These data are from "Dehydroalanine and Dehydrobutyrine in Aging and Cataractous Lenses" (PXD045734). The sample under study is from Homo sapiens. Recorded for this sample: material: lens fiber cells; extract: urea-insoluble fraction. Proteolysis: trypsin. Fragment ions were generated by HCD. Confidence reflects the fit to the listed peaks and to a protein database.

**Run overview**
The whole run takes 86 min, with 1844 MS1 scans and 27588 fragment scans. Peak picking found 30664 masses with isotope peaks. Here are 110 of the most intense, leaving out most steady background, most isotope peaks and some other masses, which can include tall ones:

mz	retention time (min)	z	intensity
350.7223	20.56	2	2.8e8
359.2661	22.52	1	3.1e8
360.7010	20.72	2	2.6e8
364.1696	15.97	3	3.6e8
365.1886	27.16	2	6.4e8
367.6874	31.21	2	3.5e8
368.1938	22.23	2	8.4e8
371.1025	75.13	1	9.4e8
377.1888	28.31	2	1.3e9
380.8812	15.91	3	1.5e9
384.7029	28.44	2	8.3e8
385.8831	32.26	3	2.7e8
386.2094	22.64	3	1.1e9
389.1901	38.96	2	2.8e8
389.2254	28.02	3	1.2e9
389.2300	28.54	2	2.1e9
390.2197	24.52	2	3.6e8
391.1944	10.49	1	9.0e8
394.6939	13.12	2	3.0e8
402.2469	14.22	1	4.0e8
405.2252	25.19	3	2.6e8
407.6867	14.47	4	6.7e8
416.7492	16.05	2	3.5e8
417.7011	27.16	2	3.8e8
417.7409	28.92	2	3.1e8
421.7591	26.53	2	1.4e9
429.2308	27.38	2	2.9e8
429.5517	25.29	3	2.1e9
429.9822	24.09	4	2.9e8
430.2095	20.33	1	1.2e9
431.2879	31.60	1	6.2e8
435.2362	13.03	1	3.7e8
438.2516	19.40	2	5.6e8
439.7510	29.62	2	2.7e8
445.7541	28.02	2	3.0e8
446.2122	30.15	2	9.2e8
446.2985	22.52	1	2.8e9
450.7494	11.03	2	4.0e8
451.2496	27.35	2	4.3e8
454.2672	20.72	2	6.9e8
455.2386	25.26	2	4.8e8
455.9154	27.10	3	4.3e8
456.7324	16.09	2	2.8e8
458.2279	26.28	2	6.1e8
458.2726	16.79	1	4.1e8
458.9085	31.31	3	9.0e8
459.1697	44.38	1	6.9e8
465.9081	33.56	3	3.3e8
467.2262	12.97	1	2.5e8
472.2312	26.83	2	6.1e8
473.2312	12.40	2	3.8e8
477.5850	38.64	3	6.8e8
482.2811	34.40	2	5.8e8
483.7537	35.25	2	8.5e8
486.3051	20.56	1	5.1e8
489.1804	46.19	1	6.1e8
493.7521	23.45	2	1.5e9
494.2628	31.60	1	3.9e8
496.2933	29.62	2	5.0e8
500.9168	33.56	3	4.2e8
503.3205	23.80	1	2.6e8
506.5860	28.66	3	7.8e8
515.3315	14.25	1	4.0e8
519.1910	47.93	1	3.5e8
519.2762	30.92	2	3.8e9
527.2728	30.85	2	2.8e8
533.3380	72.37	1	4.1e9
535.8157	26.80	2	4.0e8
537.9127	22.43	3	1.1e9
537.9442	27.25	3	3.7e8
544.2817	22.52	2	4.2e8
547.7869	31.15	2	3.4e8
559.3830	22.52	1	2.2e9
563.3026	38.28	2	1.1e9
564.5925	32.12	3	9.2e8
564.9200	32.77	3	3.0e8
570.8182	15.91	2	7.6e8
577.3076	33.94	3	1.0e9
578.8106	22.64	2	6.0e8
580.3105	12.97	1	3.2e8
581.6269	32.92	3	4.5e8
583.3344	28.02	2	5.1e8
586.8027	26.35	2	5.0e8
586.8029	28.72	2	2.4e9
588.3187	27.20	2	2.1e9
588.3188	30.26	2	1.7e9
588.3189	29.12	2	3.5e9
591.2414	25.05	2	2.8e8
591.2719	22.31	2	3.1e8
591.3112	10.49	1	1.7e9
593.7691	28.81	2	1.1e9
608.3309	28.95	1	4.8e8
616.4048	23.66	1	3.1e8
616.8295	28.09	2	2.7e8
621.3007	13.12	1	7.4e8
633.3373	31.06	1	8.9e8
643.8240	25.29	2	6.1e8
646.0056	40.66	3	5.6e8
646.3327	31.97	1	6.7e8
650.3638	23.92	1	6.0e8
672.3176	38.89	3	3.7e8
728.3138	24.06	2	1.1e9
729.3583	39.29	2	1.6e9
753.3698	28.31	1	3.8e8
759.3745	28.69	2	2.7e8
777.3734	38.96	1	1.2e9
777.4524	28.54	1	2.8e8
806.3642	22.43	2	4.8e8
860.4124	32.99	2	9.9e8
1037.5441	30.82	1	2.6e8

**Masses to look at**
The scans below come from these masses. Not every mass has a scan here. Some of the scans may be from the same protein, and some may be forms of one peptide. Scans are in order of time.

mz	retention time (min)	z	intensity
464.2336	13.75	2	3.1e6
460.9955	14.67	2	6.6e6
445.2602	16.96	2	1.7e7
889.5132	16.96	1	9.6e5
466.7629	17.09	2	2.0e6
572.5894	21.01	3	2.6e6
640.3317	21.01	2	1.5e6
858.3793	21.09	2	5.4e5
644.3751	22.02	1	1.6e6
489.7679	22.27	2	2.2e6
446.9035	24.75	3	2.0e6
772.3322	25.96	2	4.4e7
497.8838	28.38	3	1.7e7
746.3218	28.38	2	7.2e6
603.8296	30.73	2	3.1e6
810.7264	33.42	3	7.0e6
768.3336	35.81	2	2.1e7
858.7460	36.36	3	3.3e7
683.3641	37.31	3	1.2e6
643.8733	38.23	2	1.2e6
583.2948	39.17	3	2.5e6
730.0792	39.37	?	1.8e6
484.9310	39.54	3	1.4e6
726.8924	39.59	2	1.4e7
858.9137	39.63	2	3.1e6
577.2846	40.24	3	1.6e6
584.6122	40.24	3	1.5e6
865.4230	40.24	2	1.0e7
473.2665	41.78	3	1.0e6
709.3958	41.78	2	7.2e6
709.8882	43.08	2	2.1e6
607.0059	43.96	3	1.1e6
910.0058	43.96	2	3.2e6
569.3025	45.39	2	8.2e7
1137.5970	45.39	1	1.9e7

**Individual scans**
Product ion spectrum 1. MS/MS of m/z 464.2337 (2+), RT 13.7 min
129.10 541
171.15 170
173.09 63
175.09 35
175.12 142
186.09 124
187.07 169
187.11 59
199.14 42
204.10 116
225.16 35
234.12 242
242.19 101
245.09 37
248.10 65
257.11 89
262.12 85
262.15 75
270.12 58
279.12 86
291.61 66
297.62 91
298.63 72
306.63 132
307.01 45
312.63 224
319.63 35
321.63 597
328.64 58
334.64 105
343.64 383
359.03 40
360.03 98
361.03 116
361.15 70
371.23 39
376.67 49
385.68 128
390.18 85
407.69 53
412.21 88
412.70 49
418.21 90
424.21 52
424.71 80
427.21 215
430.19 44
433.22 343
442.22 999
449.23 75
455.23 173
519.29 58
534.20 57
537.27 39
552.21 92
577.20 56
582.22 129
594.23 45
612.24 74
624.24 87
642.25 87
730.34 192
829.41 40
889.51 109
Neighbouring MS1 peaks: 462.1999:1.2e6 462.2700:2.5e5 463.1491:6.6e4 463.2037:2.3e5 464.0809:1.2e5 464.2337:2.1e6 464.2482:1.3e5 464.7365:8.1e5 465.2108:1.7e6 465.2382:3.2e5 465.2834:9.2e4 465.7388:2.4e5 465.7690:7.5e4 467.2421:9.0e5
What each peak is: y1 (175.12); b2-NH3 (225.16); b2 (242.19); y5-H2O++ (334.64); y5++ (343.64); precursor-H2O++ (455.23); y4 (519.29); b4 (537.27)
Likeliest peptide: KIEKTDR and a calcium ion in place of two protons (+37.947 Da), position not fixed by the fragments (0.40)

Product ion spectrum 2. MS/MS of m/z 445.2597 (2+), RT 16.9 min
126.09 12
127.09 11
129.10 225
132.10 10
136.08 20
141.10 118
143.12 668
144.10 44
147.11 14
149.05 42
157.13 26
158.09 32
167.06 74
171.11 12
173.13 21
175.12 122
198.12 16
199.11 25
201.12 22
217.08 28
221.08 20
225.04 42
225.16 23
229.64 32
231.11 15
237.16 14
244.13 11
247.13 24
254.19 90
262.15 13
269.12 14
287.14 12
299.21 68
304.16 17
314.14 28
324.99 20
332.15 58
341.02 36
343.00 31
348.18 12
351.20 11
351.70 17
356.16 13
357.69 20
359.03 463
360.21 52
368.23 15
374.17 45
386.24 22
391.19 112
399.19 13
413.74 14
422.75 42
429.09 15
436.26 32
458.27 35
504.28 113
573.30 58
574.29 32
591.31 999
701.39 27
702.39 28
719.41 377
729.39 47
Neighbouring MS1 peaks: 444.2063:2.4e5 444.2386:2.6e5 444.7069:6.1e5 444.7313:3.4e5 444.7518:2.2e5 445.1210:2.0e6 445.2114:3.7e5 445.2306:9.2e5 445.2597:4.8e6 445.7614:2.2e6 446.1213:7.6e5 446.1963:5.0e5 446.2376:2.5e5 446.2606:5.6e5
What each peak is: a1 (143.12); y1-NH3 (158.09); b1 (171.11); internal SI-CO (173.13); y1 (175.12); internal SI (201.12); internal SE (217.08); y4-NH3++ (244.13); y2-NH3 (287.14); b2 (299.21); y2 (304.16); y6-H2O++ (351.20); y6-NH3++ (351.70); y6++ (360.21); b3-H2O (368.23); y3-NH3 (374.17); b3 (386.24); y3 (391.19); precursor-H2O++ (436.26); y4 (504.28); y5-H2O (573.30); y5-NH3 (574.29); y5 (591.31); y6-H2O (701.39); y6 (719.41)
Likeliest peptide: (+57.02)-LKSISER (0.85)

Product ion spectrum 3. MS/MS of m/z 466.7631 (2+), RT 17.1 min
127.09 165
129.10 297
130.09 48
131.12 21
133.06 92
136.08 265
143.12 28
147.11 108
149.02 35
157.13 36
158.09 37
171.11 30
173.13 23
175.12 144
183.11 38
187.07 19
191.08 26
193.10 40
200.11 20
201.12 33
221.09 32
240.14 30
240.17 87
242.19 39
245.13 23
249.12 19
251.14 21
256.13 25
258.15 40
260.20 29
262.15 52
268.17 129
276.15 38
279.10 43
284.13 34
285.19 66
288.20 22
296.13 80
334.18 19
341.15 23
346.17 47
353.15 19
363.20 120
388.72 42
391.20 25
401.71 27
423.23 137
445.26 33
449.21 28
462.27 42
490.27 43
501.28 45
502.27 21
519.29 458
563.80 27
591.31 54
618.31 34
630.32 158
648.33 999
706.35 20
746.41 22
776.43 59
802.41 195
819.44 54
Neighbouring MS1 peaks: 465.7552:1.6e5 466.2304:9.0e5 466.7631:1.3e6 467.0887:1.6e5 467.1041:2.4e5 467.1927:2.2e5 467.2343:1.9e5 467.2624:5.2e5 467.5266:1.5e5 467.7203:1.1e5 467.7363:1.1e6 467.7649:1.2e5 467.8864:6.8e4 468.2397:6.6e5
What each peak is: y1-NH3 (158.09); y1 (175.12); internal EK-H2O (240.14); y4-H2O++ (251.14); internal EK (258.15); b2-NH3 (268.17); b2 (285.19); y3 (391.20); y4-H2O (501.28); y4 (519.29); y5-H2O (630.32); y5 (648.33)
Likeliest peptide: K(+43.01)IEKTDR (0.90)

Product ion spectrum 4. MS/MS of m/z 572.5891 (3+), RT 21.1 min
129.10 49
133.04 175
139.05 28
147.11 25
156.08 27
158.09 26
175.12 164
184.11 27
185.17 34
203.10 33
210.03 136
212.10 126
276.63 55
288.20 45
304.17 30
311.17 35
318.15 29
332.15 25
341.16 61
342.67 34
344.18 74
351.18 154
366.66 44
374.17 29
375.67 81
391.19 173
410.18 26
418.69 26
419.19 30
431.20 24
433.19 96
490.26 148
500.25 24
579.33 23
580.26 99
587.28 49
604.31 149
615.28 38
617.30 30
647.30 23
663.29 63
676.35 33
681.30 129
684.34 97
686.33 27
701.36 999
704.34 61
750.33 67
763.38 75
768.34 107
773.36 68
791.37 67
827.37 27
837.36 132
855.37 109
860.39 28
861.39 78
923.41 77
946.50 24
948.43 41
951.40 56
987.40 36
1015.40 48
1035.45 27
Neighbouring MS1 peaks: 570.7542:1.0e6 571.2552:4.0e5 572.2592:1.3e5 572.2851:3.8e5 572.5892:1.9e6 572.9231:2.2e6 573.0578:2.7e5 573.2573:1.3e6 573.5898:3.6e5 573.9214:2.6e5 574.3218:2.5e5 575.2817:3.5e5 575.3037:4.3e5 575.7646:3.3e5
What each peak is: immonium C(cam) (133.04); y1-NH3 (158.09); y1 (175.12); internal PN-CO (184.11); internal PN (212.10); internal PNV (311.17); b5-H2O++ (332.15); b5++ (341.16); y6-NH3++ (342.67); y6++ (351.18); y3-NH3 (374.17); b6-H2O++ (375.67); y3 (391.19); y7++ (431.20); b3 (433.19); y4 (490.26); b4 (580.26); y5-NH3 (587.28); y5 (604.31); b5-CH4SO (617.30); b11++ (663.29); b5 (681.30); y6-NH3 (684.34); y6 (701.36); b6-CH4SO (704.34); b6-H2O (750.33); b6 (768.34); b7-CH4SO (791.37); a7 (827.37); b7-H2O (837.36); b7 (855.37); y7 (861.39); y8 (948.43); b8-CH4SO (951.40); b8 (1015.40); y9 (1035.45)
Likeliest peptide: RM(+15.99)EFTSSC(+57.02)PNVSER (0.99)

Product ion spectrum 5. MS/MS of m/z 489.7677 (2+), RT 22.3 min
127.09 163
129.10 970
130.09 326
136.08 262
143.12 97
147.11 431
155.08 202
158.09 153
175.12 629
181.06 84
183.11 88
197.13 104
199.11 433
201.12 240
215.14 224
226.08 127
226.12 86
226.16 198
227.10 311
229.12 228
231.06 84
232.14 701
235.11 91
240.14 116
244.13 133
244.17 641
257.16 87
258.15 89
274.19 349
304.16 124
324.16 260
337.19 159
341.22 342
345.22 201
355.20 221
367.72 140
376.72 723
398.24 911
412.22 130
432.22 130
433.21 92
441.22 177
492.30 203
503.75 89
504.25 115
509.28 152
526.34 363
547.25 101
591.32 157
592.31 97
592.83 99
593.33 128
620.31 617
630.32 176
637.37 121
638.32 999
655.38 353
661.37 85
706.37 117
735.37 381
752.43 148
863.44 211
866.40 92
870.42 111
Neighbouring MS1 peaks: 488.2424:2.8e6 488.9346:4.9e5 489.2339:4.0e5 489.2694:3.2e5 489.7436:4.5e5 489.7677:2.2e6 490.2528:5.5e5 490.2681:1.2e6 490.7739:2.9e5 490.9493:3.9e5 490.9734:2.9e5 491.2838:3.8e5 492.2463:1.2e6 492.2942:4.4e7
What each peak is: y1-H2O (129.10); y1-NH3 (130.09); y1 (147.11); y2-H2O (226.16); y2 (244.17); internal PEP (324.16); y3 (341.22); b5 (412.22); b6 (509.28); b7-H2O (620.31); b7 (638.32); b8 (735.37)
Likeliest peptide: AGAP(+15.99)VPEPPK (0.25) / KSFDLGSPK (0.10) / AGAPVP(+15.99)EPPK (0.05)

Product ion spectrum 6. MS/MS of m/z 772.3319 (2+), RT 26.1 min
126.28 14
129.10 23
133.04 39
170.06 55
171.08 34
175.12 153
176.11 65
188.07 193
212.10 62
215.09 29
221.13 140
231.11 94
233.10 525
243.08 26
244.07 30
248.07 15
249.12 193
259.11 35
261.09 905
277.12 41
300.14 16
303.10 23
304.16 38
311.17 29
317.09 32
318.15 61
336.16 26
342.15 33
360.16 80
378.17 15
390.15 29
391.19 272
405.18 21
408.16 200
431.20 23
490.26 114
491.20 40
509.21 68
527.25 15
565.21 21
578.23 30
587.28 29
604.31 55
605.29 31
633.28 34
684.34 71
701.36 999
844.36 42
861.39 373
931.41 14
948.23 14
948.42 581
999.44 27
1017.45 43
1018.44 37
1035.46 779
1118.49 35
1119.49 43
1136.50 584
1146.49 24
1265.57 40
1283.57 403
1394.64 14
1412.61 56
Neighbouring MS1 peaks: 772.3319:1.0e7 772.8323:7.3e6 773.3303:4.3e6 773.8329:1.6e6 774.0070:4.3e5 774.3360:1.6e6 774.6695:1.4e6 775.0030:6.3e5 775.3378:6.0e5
Compared with scan 4, this peptide measures about 172.10 Da lighter. The peaks in common include that scan's y3, y4, y5, y6, y7, y7++, y8 and y9. Shifted by that mass: scan 4's b3 to 261.09 (b2 here), b4 to 408.16 (b3 here), b5 to 509.21 (b4 here).
What each peak is: immonium C(cam) (133.04); y1 (175.12); internal PN (212.10); internal FT-CO (221.13); internal FT-H2O (231.11); a2 (233.10); b2-H2O (243.08); internal SC(+57.02) (248.07); internal FT (249.12); internal EF-H2O (259.11); b2 (261.09); internal EF (277.12); y2 (304.16); internal PNV (311.17); internal FTS-H2O (318.15); internal FTS (336.16); internal EFT-H2O (360.16); internal EFT (378.17); b3-H2O (390.15); y3 (391.19); b3 (408.16); y7++ (431.20); y4 (490.26); b4-H2O (491.20); b4 (509.21); internal PNVSE (527.25); b5-H2O (578.23); y5-NH3 (587.28); y5 (604.31); y11-H2O++ (633.28); y6 (701.36); y7-NH3 (844.36); y7 (861.39); y8 (948.42); y9-H2O (1017.45); y9 (1035.46); y10-H2O (1118.49); y10-H2O 13C (1119.49); y10 (1136.50); y11-H2O (1265.57); y11 (1283.57); y12 (1412.61)
Likeliest peptide: MEFTSSC(+57.02)PNVSER (0.99)

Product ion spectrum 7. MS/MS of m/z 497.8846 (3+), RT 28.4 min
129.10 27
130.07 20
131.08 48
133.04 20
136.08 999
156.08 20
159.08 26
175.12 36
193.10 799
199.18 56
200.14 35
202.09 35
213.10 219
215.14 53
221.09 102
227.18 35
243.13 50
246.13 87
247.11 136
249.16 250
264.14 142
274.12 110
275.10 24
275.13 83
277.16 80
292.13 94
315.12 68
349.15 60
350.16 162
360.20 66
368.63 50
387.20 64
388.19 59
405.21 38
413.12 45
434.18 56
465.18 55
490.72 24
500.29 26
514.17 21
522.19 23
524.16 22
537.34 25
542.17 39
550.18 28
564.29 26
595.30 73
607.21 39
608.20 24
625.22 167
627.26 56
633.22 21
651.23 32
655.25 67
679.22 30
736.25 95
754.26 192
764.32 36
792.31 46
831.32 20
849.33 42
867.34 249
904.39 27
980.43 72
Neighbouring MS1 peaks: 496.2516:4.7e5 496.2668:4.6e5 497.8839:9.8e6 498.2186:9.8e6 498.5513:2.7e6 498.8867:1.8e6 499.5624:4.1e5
What each peak is: immonium C(cam) (133.04); immonium Y (136.08); a2 (193.10); internal IL-CO (199.18); y2 (213.10); internal LE-CO (215.14); b2 (221.09); internal IL (227.18); internal LE (243.13); internal YI-CO (249.16); internal YQ-CO (264.14); internal HH (275.13); internal YI (277.16); internal YQ (292.13); b3 (349.15); y3 (350.16); y6-H2O++ (368.63); internal QYI (405.21); internal C(+57.02)DH (413.12); y7++ (434.18); y4 (465.18); y8++ (490.72); internal EC(+57.02)DH (542.17); internal C(+57.02)DHH (550.18); y5-H2O (607.21); y5 (625.22); y6-H2O (736.25); y6 (754.26); y7-H2O (849.33); y7 (867.34); y8 (980.43)
Likeliest peptide: GYQYILEC(+57.02)DHHG (0.99)

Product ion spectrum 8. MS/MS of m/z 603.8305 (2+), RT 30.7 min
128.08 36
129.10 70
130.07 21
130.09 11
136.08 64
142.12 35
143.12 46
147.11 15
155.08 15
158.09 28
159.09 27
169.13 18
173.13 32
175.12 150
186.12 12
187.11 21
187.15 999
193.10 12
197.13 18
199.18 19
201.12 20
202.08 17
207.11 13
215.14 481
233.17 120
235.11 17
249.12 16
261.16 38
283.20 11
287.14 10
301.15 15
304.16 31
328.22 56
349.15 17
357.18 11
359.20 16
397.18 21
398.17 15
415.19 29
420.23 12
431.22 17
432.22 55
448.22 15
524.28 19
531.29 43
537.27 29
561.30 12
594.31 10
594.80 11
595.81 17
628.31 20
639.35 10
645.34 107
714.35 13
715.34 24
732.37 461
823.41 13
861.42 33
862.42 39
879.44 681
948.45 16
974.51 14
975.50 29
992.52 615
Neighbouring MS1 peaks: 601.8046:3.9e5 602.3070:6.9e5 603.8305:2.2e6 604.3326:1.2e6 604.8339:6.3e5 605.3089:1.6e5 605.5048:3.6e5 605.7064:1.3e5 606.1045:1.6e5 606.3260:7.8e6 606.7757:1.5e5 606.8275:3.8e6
What each peak is: y1-NH3 (158.09); y1 (175.12); a2 (187.15); b2-H2O (197.13); internal SN (202.08); internal FS-CO (207.11); b2 (215.14); internal IF-CO (233.17); internal FS (235.11); internal IF (261.16); y2-NH3 (287.14); internal SNV (301.15); y2 (304.16); b3 (328.22); internal FSN (349.15); y3-NH3 (415.19); y3 (432.22); internal FSNV (448.22); y4 (531.29); y5-NH3 (628.31); y5 (645.34); y6-H2O (714.35); y6-NH3 (715.34); y6 (732.37); y7-H2O (861.42); y7-NH3 (862.42); y7 (879.44); y8-H2O (974.51); y8-NH3 (975.50); y8 (992.52)
Likeliest peptide: TIIFSNVQER (0.99)

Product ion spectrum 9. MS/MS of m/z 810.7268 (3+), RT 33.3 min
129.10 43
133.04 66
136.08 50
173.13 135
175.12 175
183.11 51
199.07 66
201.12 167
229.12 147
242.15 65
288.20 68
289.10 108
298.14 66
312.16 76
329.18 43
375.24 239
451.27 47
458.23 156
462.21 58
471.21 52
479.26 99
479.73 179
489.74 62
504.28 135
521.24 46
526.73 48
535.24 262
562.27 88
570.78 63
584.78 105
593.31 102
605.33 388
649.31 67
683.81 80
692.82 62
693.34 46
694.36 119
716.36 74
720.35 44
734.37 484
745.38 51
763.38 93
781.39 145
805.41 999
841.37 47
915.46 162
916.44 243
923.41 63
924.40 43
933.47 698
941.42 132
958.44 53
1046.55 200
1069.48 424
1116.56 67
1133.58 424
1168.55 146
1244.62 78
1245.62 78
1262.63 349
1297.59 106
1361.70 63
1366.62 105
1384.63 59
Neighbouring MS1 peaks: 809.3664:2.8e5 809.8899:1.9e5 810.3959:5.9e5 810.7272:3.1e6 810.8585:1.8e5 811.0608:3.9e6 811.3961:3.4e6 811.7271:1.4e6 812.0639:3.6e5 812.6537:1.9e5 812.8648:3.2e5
What each peak is: immonium C(cam) (133.04); y1 (175.12); a2 (201.12); b2 (229.12); internal LQ (242.15); y2 (288.20); internal C(+57.02)Q (289.10); internal SLQ (329.18); y3 (375.24); a4 (451.27); y8-H2O++ (458.23); b8-H2O++ (462.21); b8++ (471.21); b4 (479.26); y4 (504.28); b9-NH3++ (526.73); b9++ (535.24); b10++ (584.78); b5 (593.31); y5 (605.33); b12-H2O++ (683.81); b6 (694.36); y6-H2O (716.36); y6 (734.37); y13++ (745.38); b7-H2O (763.38); b7 (781.39); y7 (805.41); y8-H2O (915.46); y8-NH3 (916.44); b8-H2O (923.41); b8-NH3 (924.40); y8 (933.47); b8 (941.42); y9 (1046.55); b9 (1069.48); y10-NH3 (1116.56); y10 (1133.58); b10 (1168.55); y11-H2O (1244.62); y11-H2O 13C (1245.62); y11 (1262.63); b11 (1297.59); y12 (1361.70); b12-H2O (1366.62); b12 (1384.63)
Likeliest peptide: VELHNTSC(+57.02)QVQ(+0.98)SLQAETESLR (0.99)

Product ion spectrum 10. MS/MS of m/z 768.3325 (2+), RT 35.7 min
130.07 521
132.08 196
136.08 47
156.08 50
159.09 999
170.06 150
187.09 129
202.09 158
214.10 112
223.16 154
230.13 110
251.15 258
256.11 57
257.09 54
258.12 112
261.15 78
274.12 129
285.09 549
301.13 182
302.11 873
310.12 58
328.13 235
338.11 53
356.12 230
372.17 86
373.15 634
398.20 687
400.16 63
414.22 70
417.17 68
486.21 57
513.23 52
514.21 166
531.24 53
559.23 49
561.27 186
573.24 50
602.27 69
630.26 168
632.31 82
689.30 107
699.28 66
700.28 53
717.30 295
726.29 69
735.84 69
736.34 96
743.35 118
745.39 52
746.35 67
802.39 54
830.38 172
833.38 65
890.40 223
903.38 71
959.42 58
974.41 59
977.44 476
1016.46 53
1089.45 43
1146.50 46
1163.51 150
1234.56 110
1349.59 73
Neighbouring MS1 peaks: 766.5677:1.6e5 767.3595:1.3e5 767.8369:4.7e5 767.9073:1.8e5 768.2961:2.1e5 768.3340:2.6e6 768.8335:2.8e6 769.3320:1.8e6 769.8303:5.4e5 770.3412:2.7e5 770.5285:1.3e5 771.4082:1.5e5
What each peak is: immonium Y (136.08); immonium W (159.09); internal HI-CO (223.16); internal AW-CO (230.13); internal HI (251.15); internal AW (258.12); y2 (261.15); a2 (274.12); internal YH (301.13); b2 (302.11); internal AYH (372.17); b3 (373.15); y3 (398.20); internal YHI (414.22); internal NAYH (486.21); a4 (531.24); b4 (559.23); y4 (561.27); y5 (632.31); y6 (746.35); y7 (833.38); y8 (890.40); y9-H2O (959.42); y9 (977.44); y10-NH3 (1146.50); y10 (1163.51); y11 (1234.56); y12 (1349.59)
Likeliest peptide: WDAWSGSNAYHIE (0.99)

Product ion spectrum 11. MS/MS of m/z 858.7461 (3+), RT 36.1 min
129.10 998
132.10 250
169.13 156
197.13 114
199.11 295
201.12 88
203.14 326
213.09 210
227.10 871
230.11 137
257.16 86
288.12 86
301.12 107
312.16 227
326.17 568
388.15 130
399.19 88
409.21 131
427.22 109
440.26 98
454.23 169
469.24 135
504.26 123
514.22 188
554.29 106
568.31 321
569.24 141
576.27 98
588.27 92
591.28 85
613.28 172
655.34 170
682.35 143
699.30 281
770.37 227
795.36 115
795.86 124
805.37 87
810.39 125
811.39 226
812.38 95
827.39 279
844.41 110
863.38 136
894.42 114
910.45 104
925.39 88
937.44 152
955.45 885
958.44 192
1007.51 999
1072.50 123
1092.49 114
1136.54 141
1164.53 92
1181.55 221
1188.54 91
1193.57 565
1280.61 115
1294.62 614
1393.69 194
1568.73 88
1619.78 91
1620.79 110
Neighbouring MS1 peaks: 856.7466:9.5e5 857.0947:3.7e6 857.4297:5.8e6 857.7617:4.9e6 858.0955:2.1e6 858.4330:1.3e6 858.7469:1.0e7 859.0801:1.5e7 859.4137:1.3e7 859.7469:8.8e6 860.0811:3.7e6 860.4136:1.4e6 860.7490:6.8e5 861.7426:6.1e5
What each peak is: y1 (132.10); y2 (203.14); b3 (257.16); b5 (469.24); b6 (568.31); b7 (655.34); b16++ (795.86); b10-NH3 (937.44); b19++ (958.44); y15 (1620.79)
Likeliest peptide: GAKPDVSNGQPEVTGEPVELNTQAL with an aluminium ion in place of three protons (+23.958 Da); the site is not settled (0.40)

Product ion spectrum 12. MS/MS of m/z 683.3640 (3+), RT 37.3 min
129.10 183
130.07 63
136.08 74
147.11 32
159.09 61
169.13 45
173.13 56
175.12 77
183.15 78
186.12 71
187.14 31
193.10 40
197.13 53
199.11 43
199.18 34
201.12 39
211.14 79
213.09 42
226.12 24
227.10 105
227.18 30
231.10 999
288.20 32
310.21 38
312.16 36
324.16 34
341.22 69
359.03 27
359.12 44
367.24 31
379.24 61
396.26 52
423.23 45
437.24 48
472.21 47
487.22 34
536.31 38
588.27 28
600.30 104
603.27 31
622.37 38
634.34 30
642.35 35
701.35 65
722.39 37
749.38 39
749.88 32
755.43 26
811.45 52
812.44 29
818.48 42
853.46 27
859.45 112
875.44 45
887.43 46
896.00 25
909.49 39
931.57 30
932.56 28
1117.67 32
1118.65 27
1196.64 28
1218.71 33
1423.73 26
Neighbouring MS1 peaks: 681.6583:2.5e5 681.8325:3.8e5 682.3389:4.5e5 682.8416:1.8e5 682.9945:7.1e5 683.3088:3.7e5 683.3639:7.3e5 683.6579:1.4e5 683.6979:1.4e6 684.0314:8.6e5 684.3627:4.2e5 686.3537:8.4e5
What each peak is: immonium W (159.09); b2 (186.12); y2-H2O (213.09); y2 (231.10); internal PVL (310.21); internal PEP (324.16); internal DGGE (359.12); b4-NH3 (379.24); b4 (396.26); internal PEPV (423.23); internal PLPE (437.24); internal PEPVL (536.31); b6 (622.37); b13-H2O++ (722.39); b8 (818.48); b17++ (909.49); b9 (931.57); b11 (1218.71)
Likeliest peptide: GKPLPEPVLWTKDGGELPD (0.85)

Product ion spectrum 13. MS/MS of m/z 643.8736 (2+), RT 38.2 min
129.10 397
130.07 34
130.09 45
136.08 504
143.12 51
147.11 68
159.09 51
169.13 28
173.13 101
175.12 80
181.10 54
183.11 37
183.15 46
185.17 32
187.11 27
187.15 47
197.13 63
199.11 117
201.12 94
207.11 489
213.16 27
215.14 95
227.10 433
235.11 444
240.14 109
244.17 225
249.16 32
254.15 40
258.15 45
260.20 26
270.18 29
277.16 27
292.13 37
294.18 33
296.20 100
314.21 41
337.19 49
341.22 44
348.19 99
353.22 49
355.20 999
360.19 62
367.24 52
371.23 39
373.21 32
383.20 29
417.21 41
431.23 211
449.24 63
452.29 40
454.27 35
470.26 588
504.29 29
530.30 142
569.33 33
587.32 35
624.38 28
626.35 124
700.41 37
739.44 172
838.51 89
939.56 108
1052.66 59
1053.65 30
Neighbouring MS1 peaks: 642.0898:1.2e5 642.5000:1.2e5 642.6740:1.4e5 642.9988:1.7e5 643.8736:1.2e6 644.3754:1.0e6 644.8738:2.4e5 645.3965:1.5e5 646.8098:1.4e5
What each peak is: immonium Y (136.08); internal VP-CO (169.13); internal TV-CO (173.13); internal TV-H2O (183.11); internal VL-CO (185.17); internal LT-CO (187.15); internal VP (197.13); internal PE-CO (199.11); internal TV (201.12); a2 (207.11); internal VL (213.16); internal LT (215.14); internal PE (227.10); b2 (235.11); internal EK-H2O (240.14); y2 (244.17); internal YL-CO (249.16); internal GVP (254.15); internal EK (258.15); internal VLG (270.18); internal YL (277.16); internal LTV-H2O (296.20); internal LTV (314.21); b3 (348.19); y3-H2O (355.20); internal LGVP (367.24); internal TVLG (371.23); y3 (373.21); internal GVPE (383.20); b4-H2O (431.23); b4 (449.24); internal VPEK (454.27); y4 (470.26); b5-H2O (530.30); y5 (569.33); y6 (626.35); b7-H2O (700.41); y7 (739.44); y8 (838.51); y9 (939.56)
Likeliest peptide: AYLTVLGVPEKP (0.99)

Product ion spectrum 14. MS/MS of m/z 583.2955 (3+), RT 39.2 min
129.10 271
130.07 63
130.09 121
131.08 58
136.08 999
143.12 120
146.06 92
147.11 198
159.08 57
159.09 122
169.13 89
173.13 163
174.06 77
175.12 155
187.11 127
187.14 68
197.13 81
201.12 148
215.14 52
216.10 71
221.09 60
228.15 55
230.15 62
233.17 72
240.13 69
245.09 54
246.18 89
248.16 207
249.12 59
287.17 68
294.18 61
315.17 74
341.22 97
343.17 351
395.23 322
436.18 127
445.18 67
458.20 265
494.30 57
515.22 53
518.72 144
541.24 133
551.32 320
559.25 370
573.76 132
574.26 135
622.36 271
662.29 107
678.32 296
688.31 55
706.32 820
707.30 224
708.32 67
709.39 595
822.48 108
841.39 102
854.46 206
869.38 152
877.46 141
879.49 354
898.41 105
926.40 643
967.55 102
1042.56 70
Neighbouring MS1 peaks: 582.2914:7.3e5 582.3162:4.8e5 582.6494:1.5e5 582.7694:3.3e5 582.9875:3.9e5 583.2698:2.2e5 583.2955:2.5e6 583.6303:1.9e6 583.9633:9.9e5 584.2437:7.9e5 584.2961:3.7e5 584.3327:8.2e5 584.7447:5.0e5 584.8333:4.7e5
What each peak is: y1-H2O (129.10); y1-NH3 (130.09); internal SA-CO (131.08); immonium Y (136.08); y1 (147.11); internal SA (159.08); internal LS-CO (173.13); internal LS (201.12); internal SAG (216.10); b4-NH3++ (221.09); b2 (228.15); y2-H2O (230.15); y2 (248.16); internal TF (249.12); internal SAGV (315.17); b3 (343.17); y3 (395.23); b4 (458.20); y4 (494.30); b5-H2O (541.24); y5 (551.32); b5 (559.25); y6 (622.36); a6 (678.32); b6-H2O (688.31); b6 (706.32); y7 (709.39); y8 (822.48); a7 (841.39); b7 (869.38); y9 (879.49); a8 (898.41); b8 (926.40); y10 (1042.56)
Likeliest peptide: RAN(+0.98)N(+0.98)TFYGLSAGVFTK (0.99)

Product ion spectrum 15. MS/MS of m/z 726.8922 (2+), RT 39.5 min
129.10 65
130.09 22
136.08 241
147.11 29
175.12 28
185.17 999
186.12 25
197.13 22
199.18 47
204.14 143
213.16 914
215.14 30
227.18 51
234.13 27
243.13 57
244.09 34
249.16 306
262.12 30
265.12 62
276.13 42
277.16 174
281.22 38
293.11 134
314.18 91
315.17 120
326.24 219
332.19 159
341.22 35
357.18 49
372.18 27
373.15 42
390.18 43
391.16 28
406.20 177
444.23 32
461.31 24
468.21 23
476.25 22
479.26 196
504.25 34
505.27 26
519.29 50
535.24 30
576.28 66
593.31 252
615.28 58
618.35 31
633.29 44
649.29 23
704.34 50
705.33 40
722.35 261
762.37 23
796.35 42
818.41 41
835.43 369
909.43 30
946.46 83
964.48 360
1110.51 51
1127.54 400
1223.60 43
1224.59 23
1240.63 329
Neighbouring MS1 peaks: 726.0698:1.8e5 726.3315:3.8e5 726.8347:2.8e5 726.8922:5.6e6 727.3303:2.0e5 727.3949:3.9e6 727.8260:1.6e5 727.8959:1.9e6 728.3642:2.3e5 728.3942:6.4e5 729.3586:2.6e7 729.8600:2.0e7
What each peak is: y1-H2O (129.10); y1-NH3 (130.09); immonium Y (136.08); y1 (147.11); a2 (185.17); y2-H2O (186.12); internal IL-CO (199.18); y2 (204.14); b2 (213.16); internal EL-CO (215.14); internal IL (227.18); internal NF-CO (234.13); internal EL (243.13); internal EN (244.09); internal LY-CO (249.16); internal NF (262.12); internal YE-CO (265.12); internal FQ (276.13); internal LY (277.16); internal YE (293.11); y3-H2O (314.18); y3-NH3 (315.17); b3 (326.24); y3 (332.19); internal LEN (357.18); internal ELE (372.18); internal ENF-H2O (373.15); internal NFQ (390.18); internal ENF (391.16); internal LYE (406.20); y4 (479.26); internal LENF (504.25); internal ILYE (519.29); internal YELE (535.24); y5-NH3 (576.28); y5 (593.31); b5 (618.35); y6-H2O (704.34); y6-NH3 (705.33); y6 (722.35); y7-NH3 (818.41); y7 (835.43); y8-H2O (946.46); y8 (964.48); y9-NH3 (1110.51); y9 (1127.54); y10-NH3 (1223.60); y10 (1240.63)
Likeliest peptide: VILYELENFQGK (0.99)

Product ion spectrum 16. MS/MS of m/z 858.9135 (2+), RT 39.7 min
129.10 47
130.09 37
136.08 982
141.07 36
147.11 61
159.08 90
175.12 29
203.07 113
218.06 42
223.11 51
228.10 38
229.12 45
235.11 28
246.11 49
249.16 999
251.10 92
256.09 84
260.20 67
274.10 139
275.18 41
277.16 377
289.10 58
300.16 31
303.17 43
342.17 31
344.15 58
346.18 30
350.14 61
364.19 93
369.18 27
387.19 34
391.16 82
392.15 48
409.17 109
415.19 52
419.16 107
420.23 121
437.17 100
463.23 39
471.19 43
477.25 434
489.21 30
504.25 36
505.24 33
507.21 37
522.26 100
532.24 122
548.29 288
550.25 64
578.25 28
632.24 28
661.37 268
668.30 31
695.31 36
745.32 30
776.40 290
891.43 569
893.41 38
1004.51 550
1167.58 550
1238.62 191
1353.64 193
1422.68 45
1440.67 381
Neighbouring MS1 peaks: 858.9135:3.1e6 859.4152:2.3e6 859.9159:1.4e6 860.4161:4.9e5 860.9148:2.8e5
What each peak is: y1-H2O (129.10); y1-NH3 (130.09); immonium Y (136.08); y1 (147.11); internal SN(+0.98) (203.07); internal GC(+57.02) (218.06); internal YS-CO (223.11); internal LN(+0.98) (229.12); internal AY (235.11); a2 (249.16); internal YS (251.10); internal SN(+0.98)A-H2O (256.09); y2 (260.20); internal SN(+0.98)A (274.10); b2 (277.16); internal AGC(+57.02) (289.10); internal DLA (300.16); internal LN(+0.98)D (344.15); b3-H2O (346.18); internal N(+0.98)AY (350.14); b3 (364.19); internal N(+0.98)DLA (415.19); y3 (420.23); internal YSN(+0.98)A (437.17); y4 (477.25); internal YLN(+0.98)D (507.21); a5 (522.26); b5-H2O (532.24); y5 (548.29); b5 (550.25); y6 (661.37); b6-H2O (695.31); y7 (776.40); y8 (891.43); y9 (1004.51); y10 (1167.58); y11 (1238.62); y12 (1353.64); y13 (1440.67)
Likeliest peptide: LYSN(+0.98)AYLN(+0.98)DLAGC(+57.02)IK (0.99)

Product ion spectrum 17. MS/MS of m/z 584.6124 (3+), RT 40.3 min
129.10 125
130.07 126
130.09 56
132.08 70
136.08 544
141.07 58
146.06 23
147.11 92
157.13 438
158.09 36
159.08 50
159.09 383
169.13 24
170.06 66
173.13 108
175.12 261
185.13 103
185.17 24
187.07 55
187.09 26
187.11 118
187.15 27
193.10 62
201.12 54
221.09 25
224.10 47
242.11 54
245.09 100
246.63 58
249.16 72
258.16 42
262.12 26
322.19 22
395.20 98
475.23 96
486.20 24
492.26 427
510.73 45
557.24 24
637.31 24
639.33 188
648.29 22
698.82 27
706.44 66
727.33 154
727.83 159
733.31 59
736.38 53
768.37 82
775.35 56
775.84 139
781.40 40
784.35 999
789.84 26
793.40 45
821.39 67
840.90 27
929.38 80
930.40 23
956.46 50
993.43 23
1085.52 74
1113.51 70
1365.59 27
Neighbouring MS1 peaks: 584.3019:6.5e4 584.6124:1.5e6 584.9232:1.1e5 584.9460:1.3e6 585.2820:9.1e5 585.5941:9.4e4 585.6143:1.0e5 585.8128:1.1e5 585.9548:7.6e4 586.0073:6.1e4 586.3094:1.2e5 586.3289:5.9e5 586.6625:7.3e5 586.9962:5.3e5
What each peak is: -
Likeliest peptide: not identified

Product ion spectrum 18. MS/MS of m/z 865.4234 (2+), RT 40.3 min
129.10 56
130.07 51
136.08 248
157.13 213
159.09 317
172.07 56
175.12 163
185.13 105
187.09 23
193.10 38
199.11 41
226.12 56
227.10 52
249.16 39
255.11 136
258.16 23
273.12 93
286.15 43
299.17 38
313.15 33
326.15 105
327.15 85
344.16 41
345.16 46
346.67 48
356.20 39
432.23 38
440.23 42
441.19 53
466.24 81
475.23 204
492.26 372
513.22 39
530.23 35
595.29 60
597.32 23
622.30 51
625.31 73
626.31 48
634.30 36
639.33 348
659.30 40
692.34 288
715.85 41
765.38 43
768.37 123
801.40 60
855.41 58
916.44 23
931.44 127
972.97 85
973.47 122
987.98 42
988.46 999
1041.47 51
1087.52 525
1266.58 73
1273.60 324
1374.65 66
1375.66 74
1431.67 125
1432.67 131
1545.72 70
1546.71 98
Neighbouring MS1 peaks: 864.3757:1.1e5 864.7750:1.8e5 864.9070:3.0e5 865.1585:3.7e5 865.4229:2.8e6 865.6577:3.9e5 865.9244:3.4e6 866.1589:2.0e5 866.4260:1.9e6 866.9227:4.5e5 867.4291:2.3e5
What each peak is: immonium Y (136.08); a2 (157.13); immonium W (159.09); internal NG (172.07); y1 (175.12); b2 (185.13); internal NGT-H2O (255.11); internal WV-CO (258.16); internal NGT (273.12); internal WV (286.15); b3 (299.17); internal GTW-H2O (327.15); internal GTW (345.16); b4 (356.20); y4-NH3 (475.23); y4 (492.26); y5-NH3 (622.30); b6-H2O (625.31); y5 (639.33); y6 (768.37); y7 (931.44); y8 (988.46); y9 (1087.52); y10 (1273.60); y11 (1374.65); y11 13C (1375.66); y12 (1431.67); y12 13C (1432.67); y13 (1545.72); y13 13C (1546.71)
Likeliest peptide: AINGTWVGYEFPGYR (0.99)

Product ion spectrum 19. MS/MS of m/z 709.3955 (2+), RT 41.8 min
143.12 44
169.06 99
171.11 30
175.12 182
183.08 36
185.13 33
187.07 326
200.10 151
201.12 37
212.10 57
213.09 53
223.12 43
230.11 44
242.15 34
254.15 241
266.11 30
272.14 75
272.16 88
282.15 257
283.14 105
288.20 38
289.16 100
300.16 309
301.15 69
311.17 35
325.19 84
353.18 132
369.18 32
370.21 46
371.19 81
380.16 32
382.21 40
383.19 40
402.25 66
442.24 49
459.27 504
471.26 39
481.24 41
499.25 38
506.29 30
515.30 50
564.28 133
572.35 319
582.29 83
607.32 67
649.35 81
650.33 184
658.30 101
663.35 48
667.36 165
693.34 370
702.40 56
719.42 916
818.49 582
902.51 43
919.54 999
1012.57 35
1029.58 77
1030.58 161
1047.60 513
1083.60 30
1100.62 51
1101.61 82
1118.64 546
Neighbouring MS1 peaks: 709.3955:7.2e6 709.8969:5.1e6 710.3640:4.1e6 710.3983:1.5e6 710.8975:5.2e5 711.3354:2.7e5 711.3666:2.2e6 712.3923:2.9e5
What each peak is: internal GI-CO (143.12); b2-H2O (169.06); internal GI (171.11); y1 (175.12); internal IA (185.13); b2 (187.07); internal AQ (200.10); internal TV (201.12); internal QT-H2O (212.10); internal QT (230.11); internal GIA (242.15); y2-NH3 (272.14); a3 (272.16); b3-H2O (282.15); internal AQT-H2O (283.14); y2 (289.16); b3 (300.16); internal AQT (301.15); b4-H2O (353.18); internal GIAQ (370.21); b4 (371.19); y3 (402.25); y4-NH3 (442.24); y4 (459.27); a5 (471.26); b5-H2O (481.24); b5 (499.25); y9-H2O++ (515.30); y5 (572.35); b6-H2O (582.29); y6-NH3 (702.40); y6 (719.42); y7 (818.49); y8-NH3 (902.51); y8 (919.54); y9-H2O (1029.58); y9-NH3 (1030.58); y9 (1047.60); y10-H2O (1100.62); y10-NH3 (1101.61); y10 (1118.64)
Likeliest peptide: EGIAQTVFLGLNR (0.99)

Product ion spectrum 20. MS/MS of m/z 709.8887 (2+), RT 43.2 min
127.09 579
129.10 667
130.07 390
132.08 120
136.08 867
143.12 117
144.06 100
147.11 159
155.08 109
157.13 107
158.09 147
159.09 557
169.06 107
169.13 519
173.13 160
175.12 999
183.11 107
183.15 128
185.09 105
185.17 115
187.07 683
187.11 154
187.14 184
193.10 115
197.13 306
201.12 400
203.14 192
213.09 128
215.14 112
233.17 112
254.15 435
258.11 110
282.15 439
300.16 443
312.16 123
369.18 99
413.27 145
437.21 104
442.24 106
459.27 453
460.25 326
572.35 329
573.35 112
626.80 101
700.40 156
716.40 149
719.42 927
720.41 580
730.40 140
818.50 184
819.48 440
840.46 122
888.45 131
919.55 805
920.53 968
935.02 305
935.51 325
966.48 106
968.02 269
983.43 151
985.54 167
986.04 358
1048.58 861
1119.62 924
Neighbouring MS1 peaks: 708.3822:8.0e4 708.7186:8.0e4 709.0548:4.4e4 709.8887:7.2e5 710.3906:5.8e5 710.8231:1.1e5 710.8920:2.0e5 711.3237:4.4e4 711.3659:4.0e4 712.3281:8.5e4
Relative to scan 19, the neutral mass is about 0.99 Da heavier. Recurring here: that scan's b2, b3, y1, y4, y5, y6, y7 and y8. Shifted by that mass: scan 19's y9 to 1048.58, y10 to 1119.62.
What each peak is: y1-NH3 (158.09); b2-H2O (169.06); y1 (175.12); b2 (187.07); b3-H2O (282.15); b3 (300.16); y4-NH3 (442.24); y4 (459.27); y5 (572.35); y6 (719.42); y7 (818.50); y8 (919.55); y9 (1048.58); y10 (1119.62)
Likeliest peptide: EGIAQ(+0.98)TVFLGLNR (0.75) / EGIAQTVFLGLN(+0.98)R (0.10)
The doubt is over which residue is modified.

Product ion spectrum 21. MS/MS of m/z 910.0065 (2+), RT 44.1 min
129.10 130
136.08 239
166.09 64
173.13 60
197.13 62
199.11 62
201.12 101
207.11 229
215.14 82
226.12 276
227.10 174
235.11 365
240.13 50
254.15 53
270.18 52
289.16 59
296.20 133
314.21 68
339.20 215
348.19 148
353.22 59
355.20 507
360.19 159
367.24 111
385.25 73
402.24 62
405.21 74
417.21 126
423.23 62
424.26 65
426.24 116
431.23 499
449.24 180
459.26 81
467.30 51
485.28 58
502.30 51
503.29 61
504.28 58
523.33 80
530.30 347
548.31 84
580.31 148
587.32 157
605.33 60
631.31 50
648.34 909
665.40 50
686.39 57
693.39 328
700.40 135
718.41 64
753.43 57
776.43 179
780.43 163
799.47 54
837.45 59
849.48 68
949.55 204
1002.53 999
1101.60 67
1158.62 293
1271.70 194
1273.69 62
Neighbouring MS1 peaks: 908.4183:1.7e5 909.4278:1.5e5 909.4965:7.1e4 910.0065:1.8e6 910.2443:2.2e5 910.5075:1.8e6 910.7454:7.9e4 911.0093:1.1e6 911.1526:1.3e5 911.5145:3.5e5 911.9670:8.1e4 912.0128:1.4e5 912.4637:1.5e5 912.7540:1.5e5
Against scan 13, the neutral mass is about 532.27 Da heavier. Shared peaks include that scan's b2, b3 and b4. Shifted by that mass: that scan's y2 to 776.43 (y7 here), y4 to 1002.53 (y9 here), y5 to 1101.60 (y10 here), y6 to 1158.62 (y11 here), y7 to 1271.70 (y12 here).
What each peak is: immonium Y (136.08); y1 (166.09); internal TV-CO (173.13); internal VP (197.13); internal PE-CO (199.11); internal TV (201.12); a2 (207.11); internal LT (215.14); internal PQ (226.12); internal PE (227.10); b2 (235.11); internal GVP (254.15); internal VLG (270.18); internal LTV-H2O (296.20); internal LTV (314.21); internal PQI (339.20); b3 (348.19); internal PEK (355.20); internal LGVP (367.24); y4-H2O (405.21); y4 (423.23); internal PQIS (426.24); b4-H2O (431.23); b4 (449.24); internal KPQI (467.30); b5-H2O (530.30); b5 (548.31); internal PEKPQ (580.31); y6-NH3 (631.31); y6 (648.34); internal PEKPQI (693.39); b7-H2O (700.40); b7 (718.41); y7 (776.43); b8-H2O (799.47); y9 (1002.53); y10 (1101.60); y11 (1158.62); y12 (1271.70)
Likeliest peptide: AYLTVLGVPEKPQISGF (0.99)

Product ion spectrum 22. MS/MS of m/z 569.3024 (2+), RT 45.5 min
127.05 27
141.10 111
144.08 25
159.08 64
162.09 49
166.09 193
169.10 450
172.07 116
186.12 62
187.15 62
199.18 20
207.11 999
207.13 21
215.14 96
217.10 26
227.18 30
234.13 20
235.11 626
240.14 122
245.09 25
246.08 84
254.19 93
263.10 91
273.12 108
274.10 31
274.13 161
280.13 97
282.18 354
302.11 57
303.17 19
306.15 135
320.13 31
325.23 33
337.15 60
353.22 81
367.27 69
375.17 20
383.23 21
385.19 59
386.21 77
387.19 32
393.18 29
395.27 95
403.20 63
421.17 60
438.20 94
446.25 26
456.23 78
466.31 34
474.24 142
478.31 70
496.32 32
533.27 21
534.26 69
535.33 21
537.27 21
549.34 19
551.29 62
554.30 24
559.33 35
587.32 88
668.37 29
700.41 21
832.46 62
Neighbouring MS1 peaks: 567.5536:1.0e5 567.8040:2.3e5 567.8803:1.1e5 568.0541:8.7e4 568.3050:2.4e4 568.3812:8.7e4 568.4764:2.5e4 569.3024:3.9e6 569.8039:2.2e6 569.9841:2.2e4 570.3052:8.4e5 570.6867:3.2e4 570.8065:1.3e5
What each peak is: internal AP-CO (141.10); internal TG (159.08); y1 (166.09); internal AP (169.10); internal GN (172.07); internal LT-CO (187.15); internal IL-CO (199.18); a2 (207.11); internal LT (215.14); b2-H2O (217.10); internal IL (227.18); b2 (235.11); internal APA (240.14); y2-NH3 (263.10); internal TGN (273.12); y2 (280.13); internal PAI (282.18); b3 (306.15); y3-NH3 (320.13); y3 (337.15); internal APAI (353.22); b4-H2O (385.19); internal LTGN (386.21); internal PAIL (395.27); b4 (403.20); y4-NH3 (421.17); y4 (438.20); b5-H2O (456.23); b5 (474.24); internal PAILT (496.32); y5-H2O (533.27); y5-NH3 (534.26); y5 (551.29); a6 (559.33); b6 (587.32); b7 (700.41); y8 (832.46)
Likeliest peptide: SFAPAILTGNF (0.99)

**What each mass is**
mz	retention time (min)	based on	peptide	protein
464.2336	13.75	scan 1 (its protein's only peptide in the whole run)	KIEKTDR with a calcium ion in place of two protons (+37.947 Da) (unlocalised) (only a guess)	ANK3 (or a close relative), if the peptide is right (rests on one peptide)
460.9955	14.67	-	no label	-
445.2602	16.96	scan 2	(+57.02)-LKSISER	MIP
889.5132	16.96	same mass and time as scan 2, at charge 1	(+57.02)-LKSISER	MIP
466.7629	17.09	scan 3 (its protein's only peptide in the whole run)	K(+43.01)IEKTDR	ANK3 (or a close relative) (rests on one peptide)
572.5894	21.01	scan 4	RM(+15.99)EFTSSC(+57.02)PNVSER	CRYBA1
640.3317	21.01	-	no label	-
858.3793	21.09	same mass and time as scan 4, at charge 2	RM(+15.99)EFTSSC(+57.02)PNVSER	CRYBA1
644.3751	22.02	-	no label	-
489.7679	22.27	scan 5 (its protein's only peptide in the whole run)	AGAP(+15.99)VPEPPK (only a guess)	EPB41L3, if the peptide is right (rests on one peptide)
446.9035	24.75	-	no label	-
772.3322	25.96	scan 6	MEFTSSC(+57.02)PNVSER	CRYBA1
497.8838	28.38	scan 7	GYQYILEC(+57.02)DHHG	CRYBA1
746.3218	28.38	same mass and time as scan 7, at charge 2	GYQYILEC(+57.02)DHHG	CRYBA1
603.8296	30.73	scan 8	TIIFSNVQER	NRCAM
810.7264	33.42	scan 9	VELHNTSC(+57.02)QVQ(+0.98)SLQAETESLR	BFSP2
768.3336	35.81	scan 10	WDAWSGSNAYHIE	CRYBA1
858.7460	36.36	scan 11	GAKPDVSNGQPEVTGEPVELNTQAL + an aluminium ion in place of three protons (+23.958 Da) (site open) (only a guess)	MIP, if the peptide is right
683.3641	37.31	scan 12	GKPLPEPVLWTKDGGELPD	CADM2
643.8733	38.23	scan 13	AYLTVLGVPEKP	CADM2
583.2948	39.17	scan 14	RAN(+0.98)N(+0.98)TFYGLSAGVFTK	ALDH1A1
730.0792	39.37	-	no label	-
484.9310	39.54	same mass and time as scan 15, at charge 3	VILYELENFQGK	CRYBB3
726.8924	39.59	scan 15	VILYELENFQGK	CRYBB3
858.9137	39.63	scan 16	LYSN(+0.98)AYLN(+0.98)DLAGC(+57.02)IK	ALDH1A1
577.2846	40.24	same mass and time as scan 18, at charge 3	AINGTWVGYEFPGYR	CRYBB3
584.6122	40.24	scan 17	no label	-
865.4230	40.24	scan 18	AINGTWVGYEFPGYR	CRYBB3
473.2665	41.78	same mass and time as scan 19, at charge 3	EGIAQTVFLGLNR	GSS
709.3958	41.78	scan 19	EGIAQTVFLGLNR	GSS
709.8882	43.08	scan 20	EGIAQ(+0.98)TVFLGLNR (site uncertain)	GSS
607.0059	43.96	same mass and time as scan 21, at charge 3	AYLTVLGVPEKPQISGF	CADM2
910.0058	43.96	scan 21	AYLTVLGVPEKPQISGF	CADM2
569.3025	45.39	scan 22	SFAPAILTGNF	MIP
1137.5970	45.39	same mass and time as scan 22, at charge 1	SFAPAILTGNF	MIP

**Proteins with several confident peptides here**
- Scans 2 and 22: 2 peptides of Lens fiber major intrinsic protein (MIP, P30301). These scans cover residues 188-198 and 227-233 of its 263 residues. Scan 11 may belong here too.
- Scans 4, 6, 7 and 10: 4 peptides of Beta-crystallin A3 (CRYBA1, P05813). These scans cover residues 45-58, 96-108 and 178-189 of its 215 residues.
- Scans 12, 13 and 21: 3 peptides of Cell adhesion molecule 2 (CADM2, Q8N3J6). These scans cover residues 116-132 and 252-270 of its 435 residues.
- Scans 14 and 16: 2 peptides of Aldehyde dehydrogenase 1A1 (ALDH1A1, P00352). These scans cover residues 114-128 and 420-435 of its 501 residues.
- Scans 15 and 18: 2 peptides of Beta-crystallin B3 (CRYBB3, P26998). These scans cover residues 26-37 and 153-167 of its 211 residues.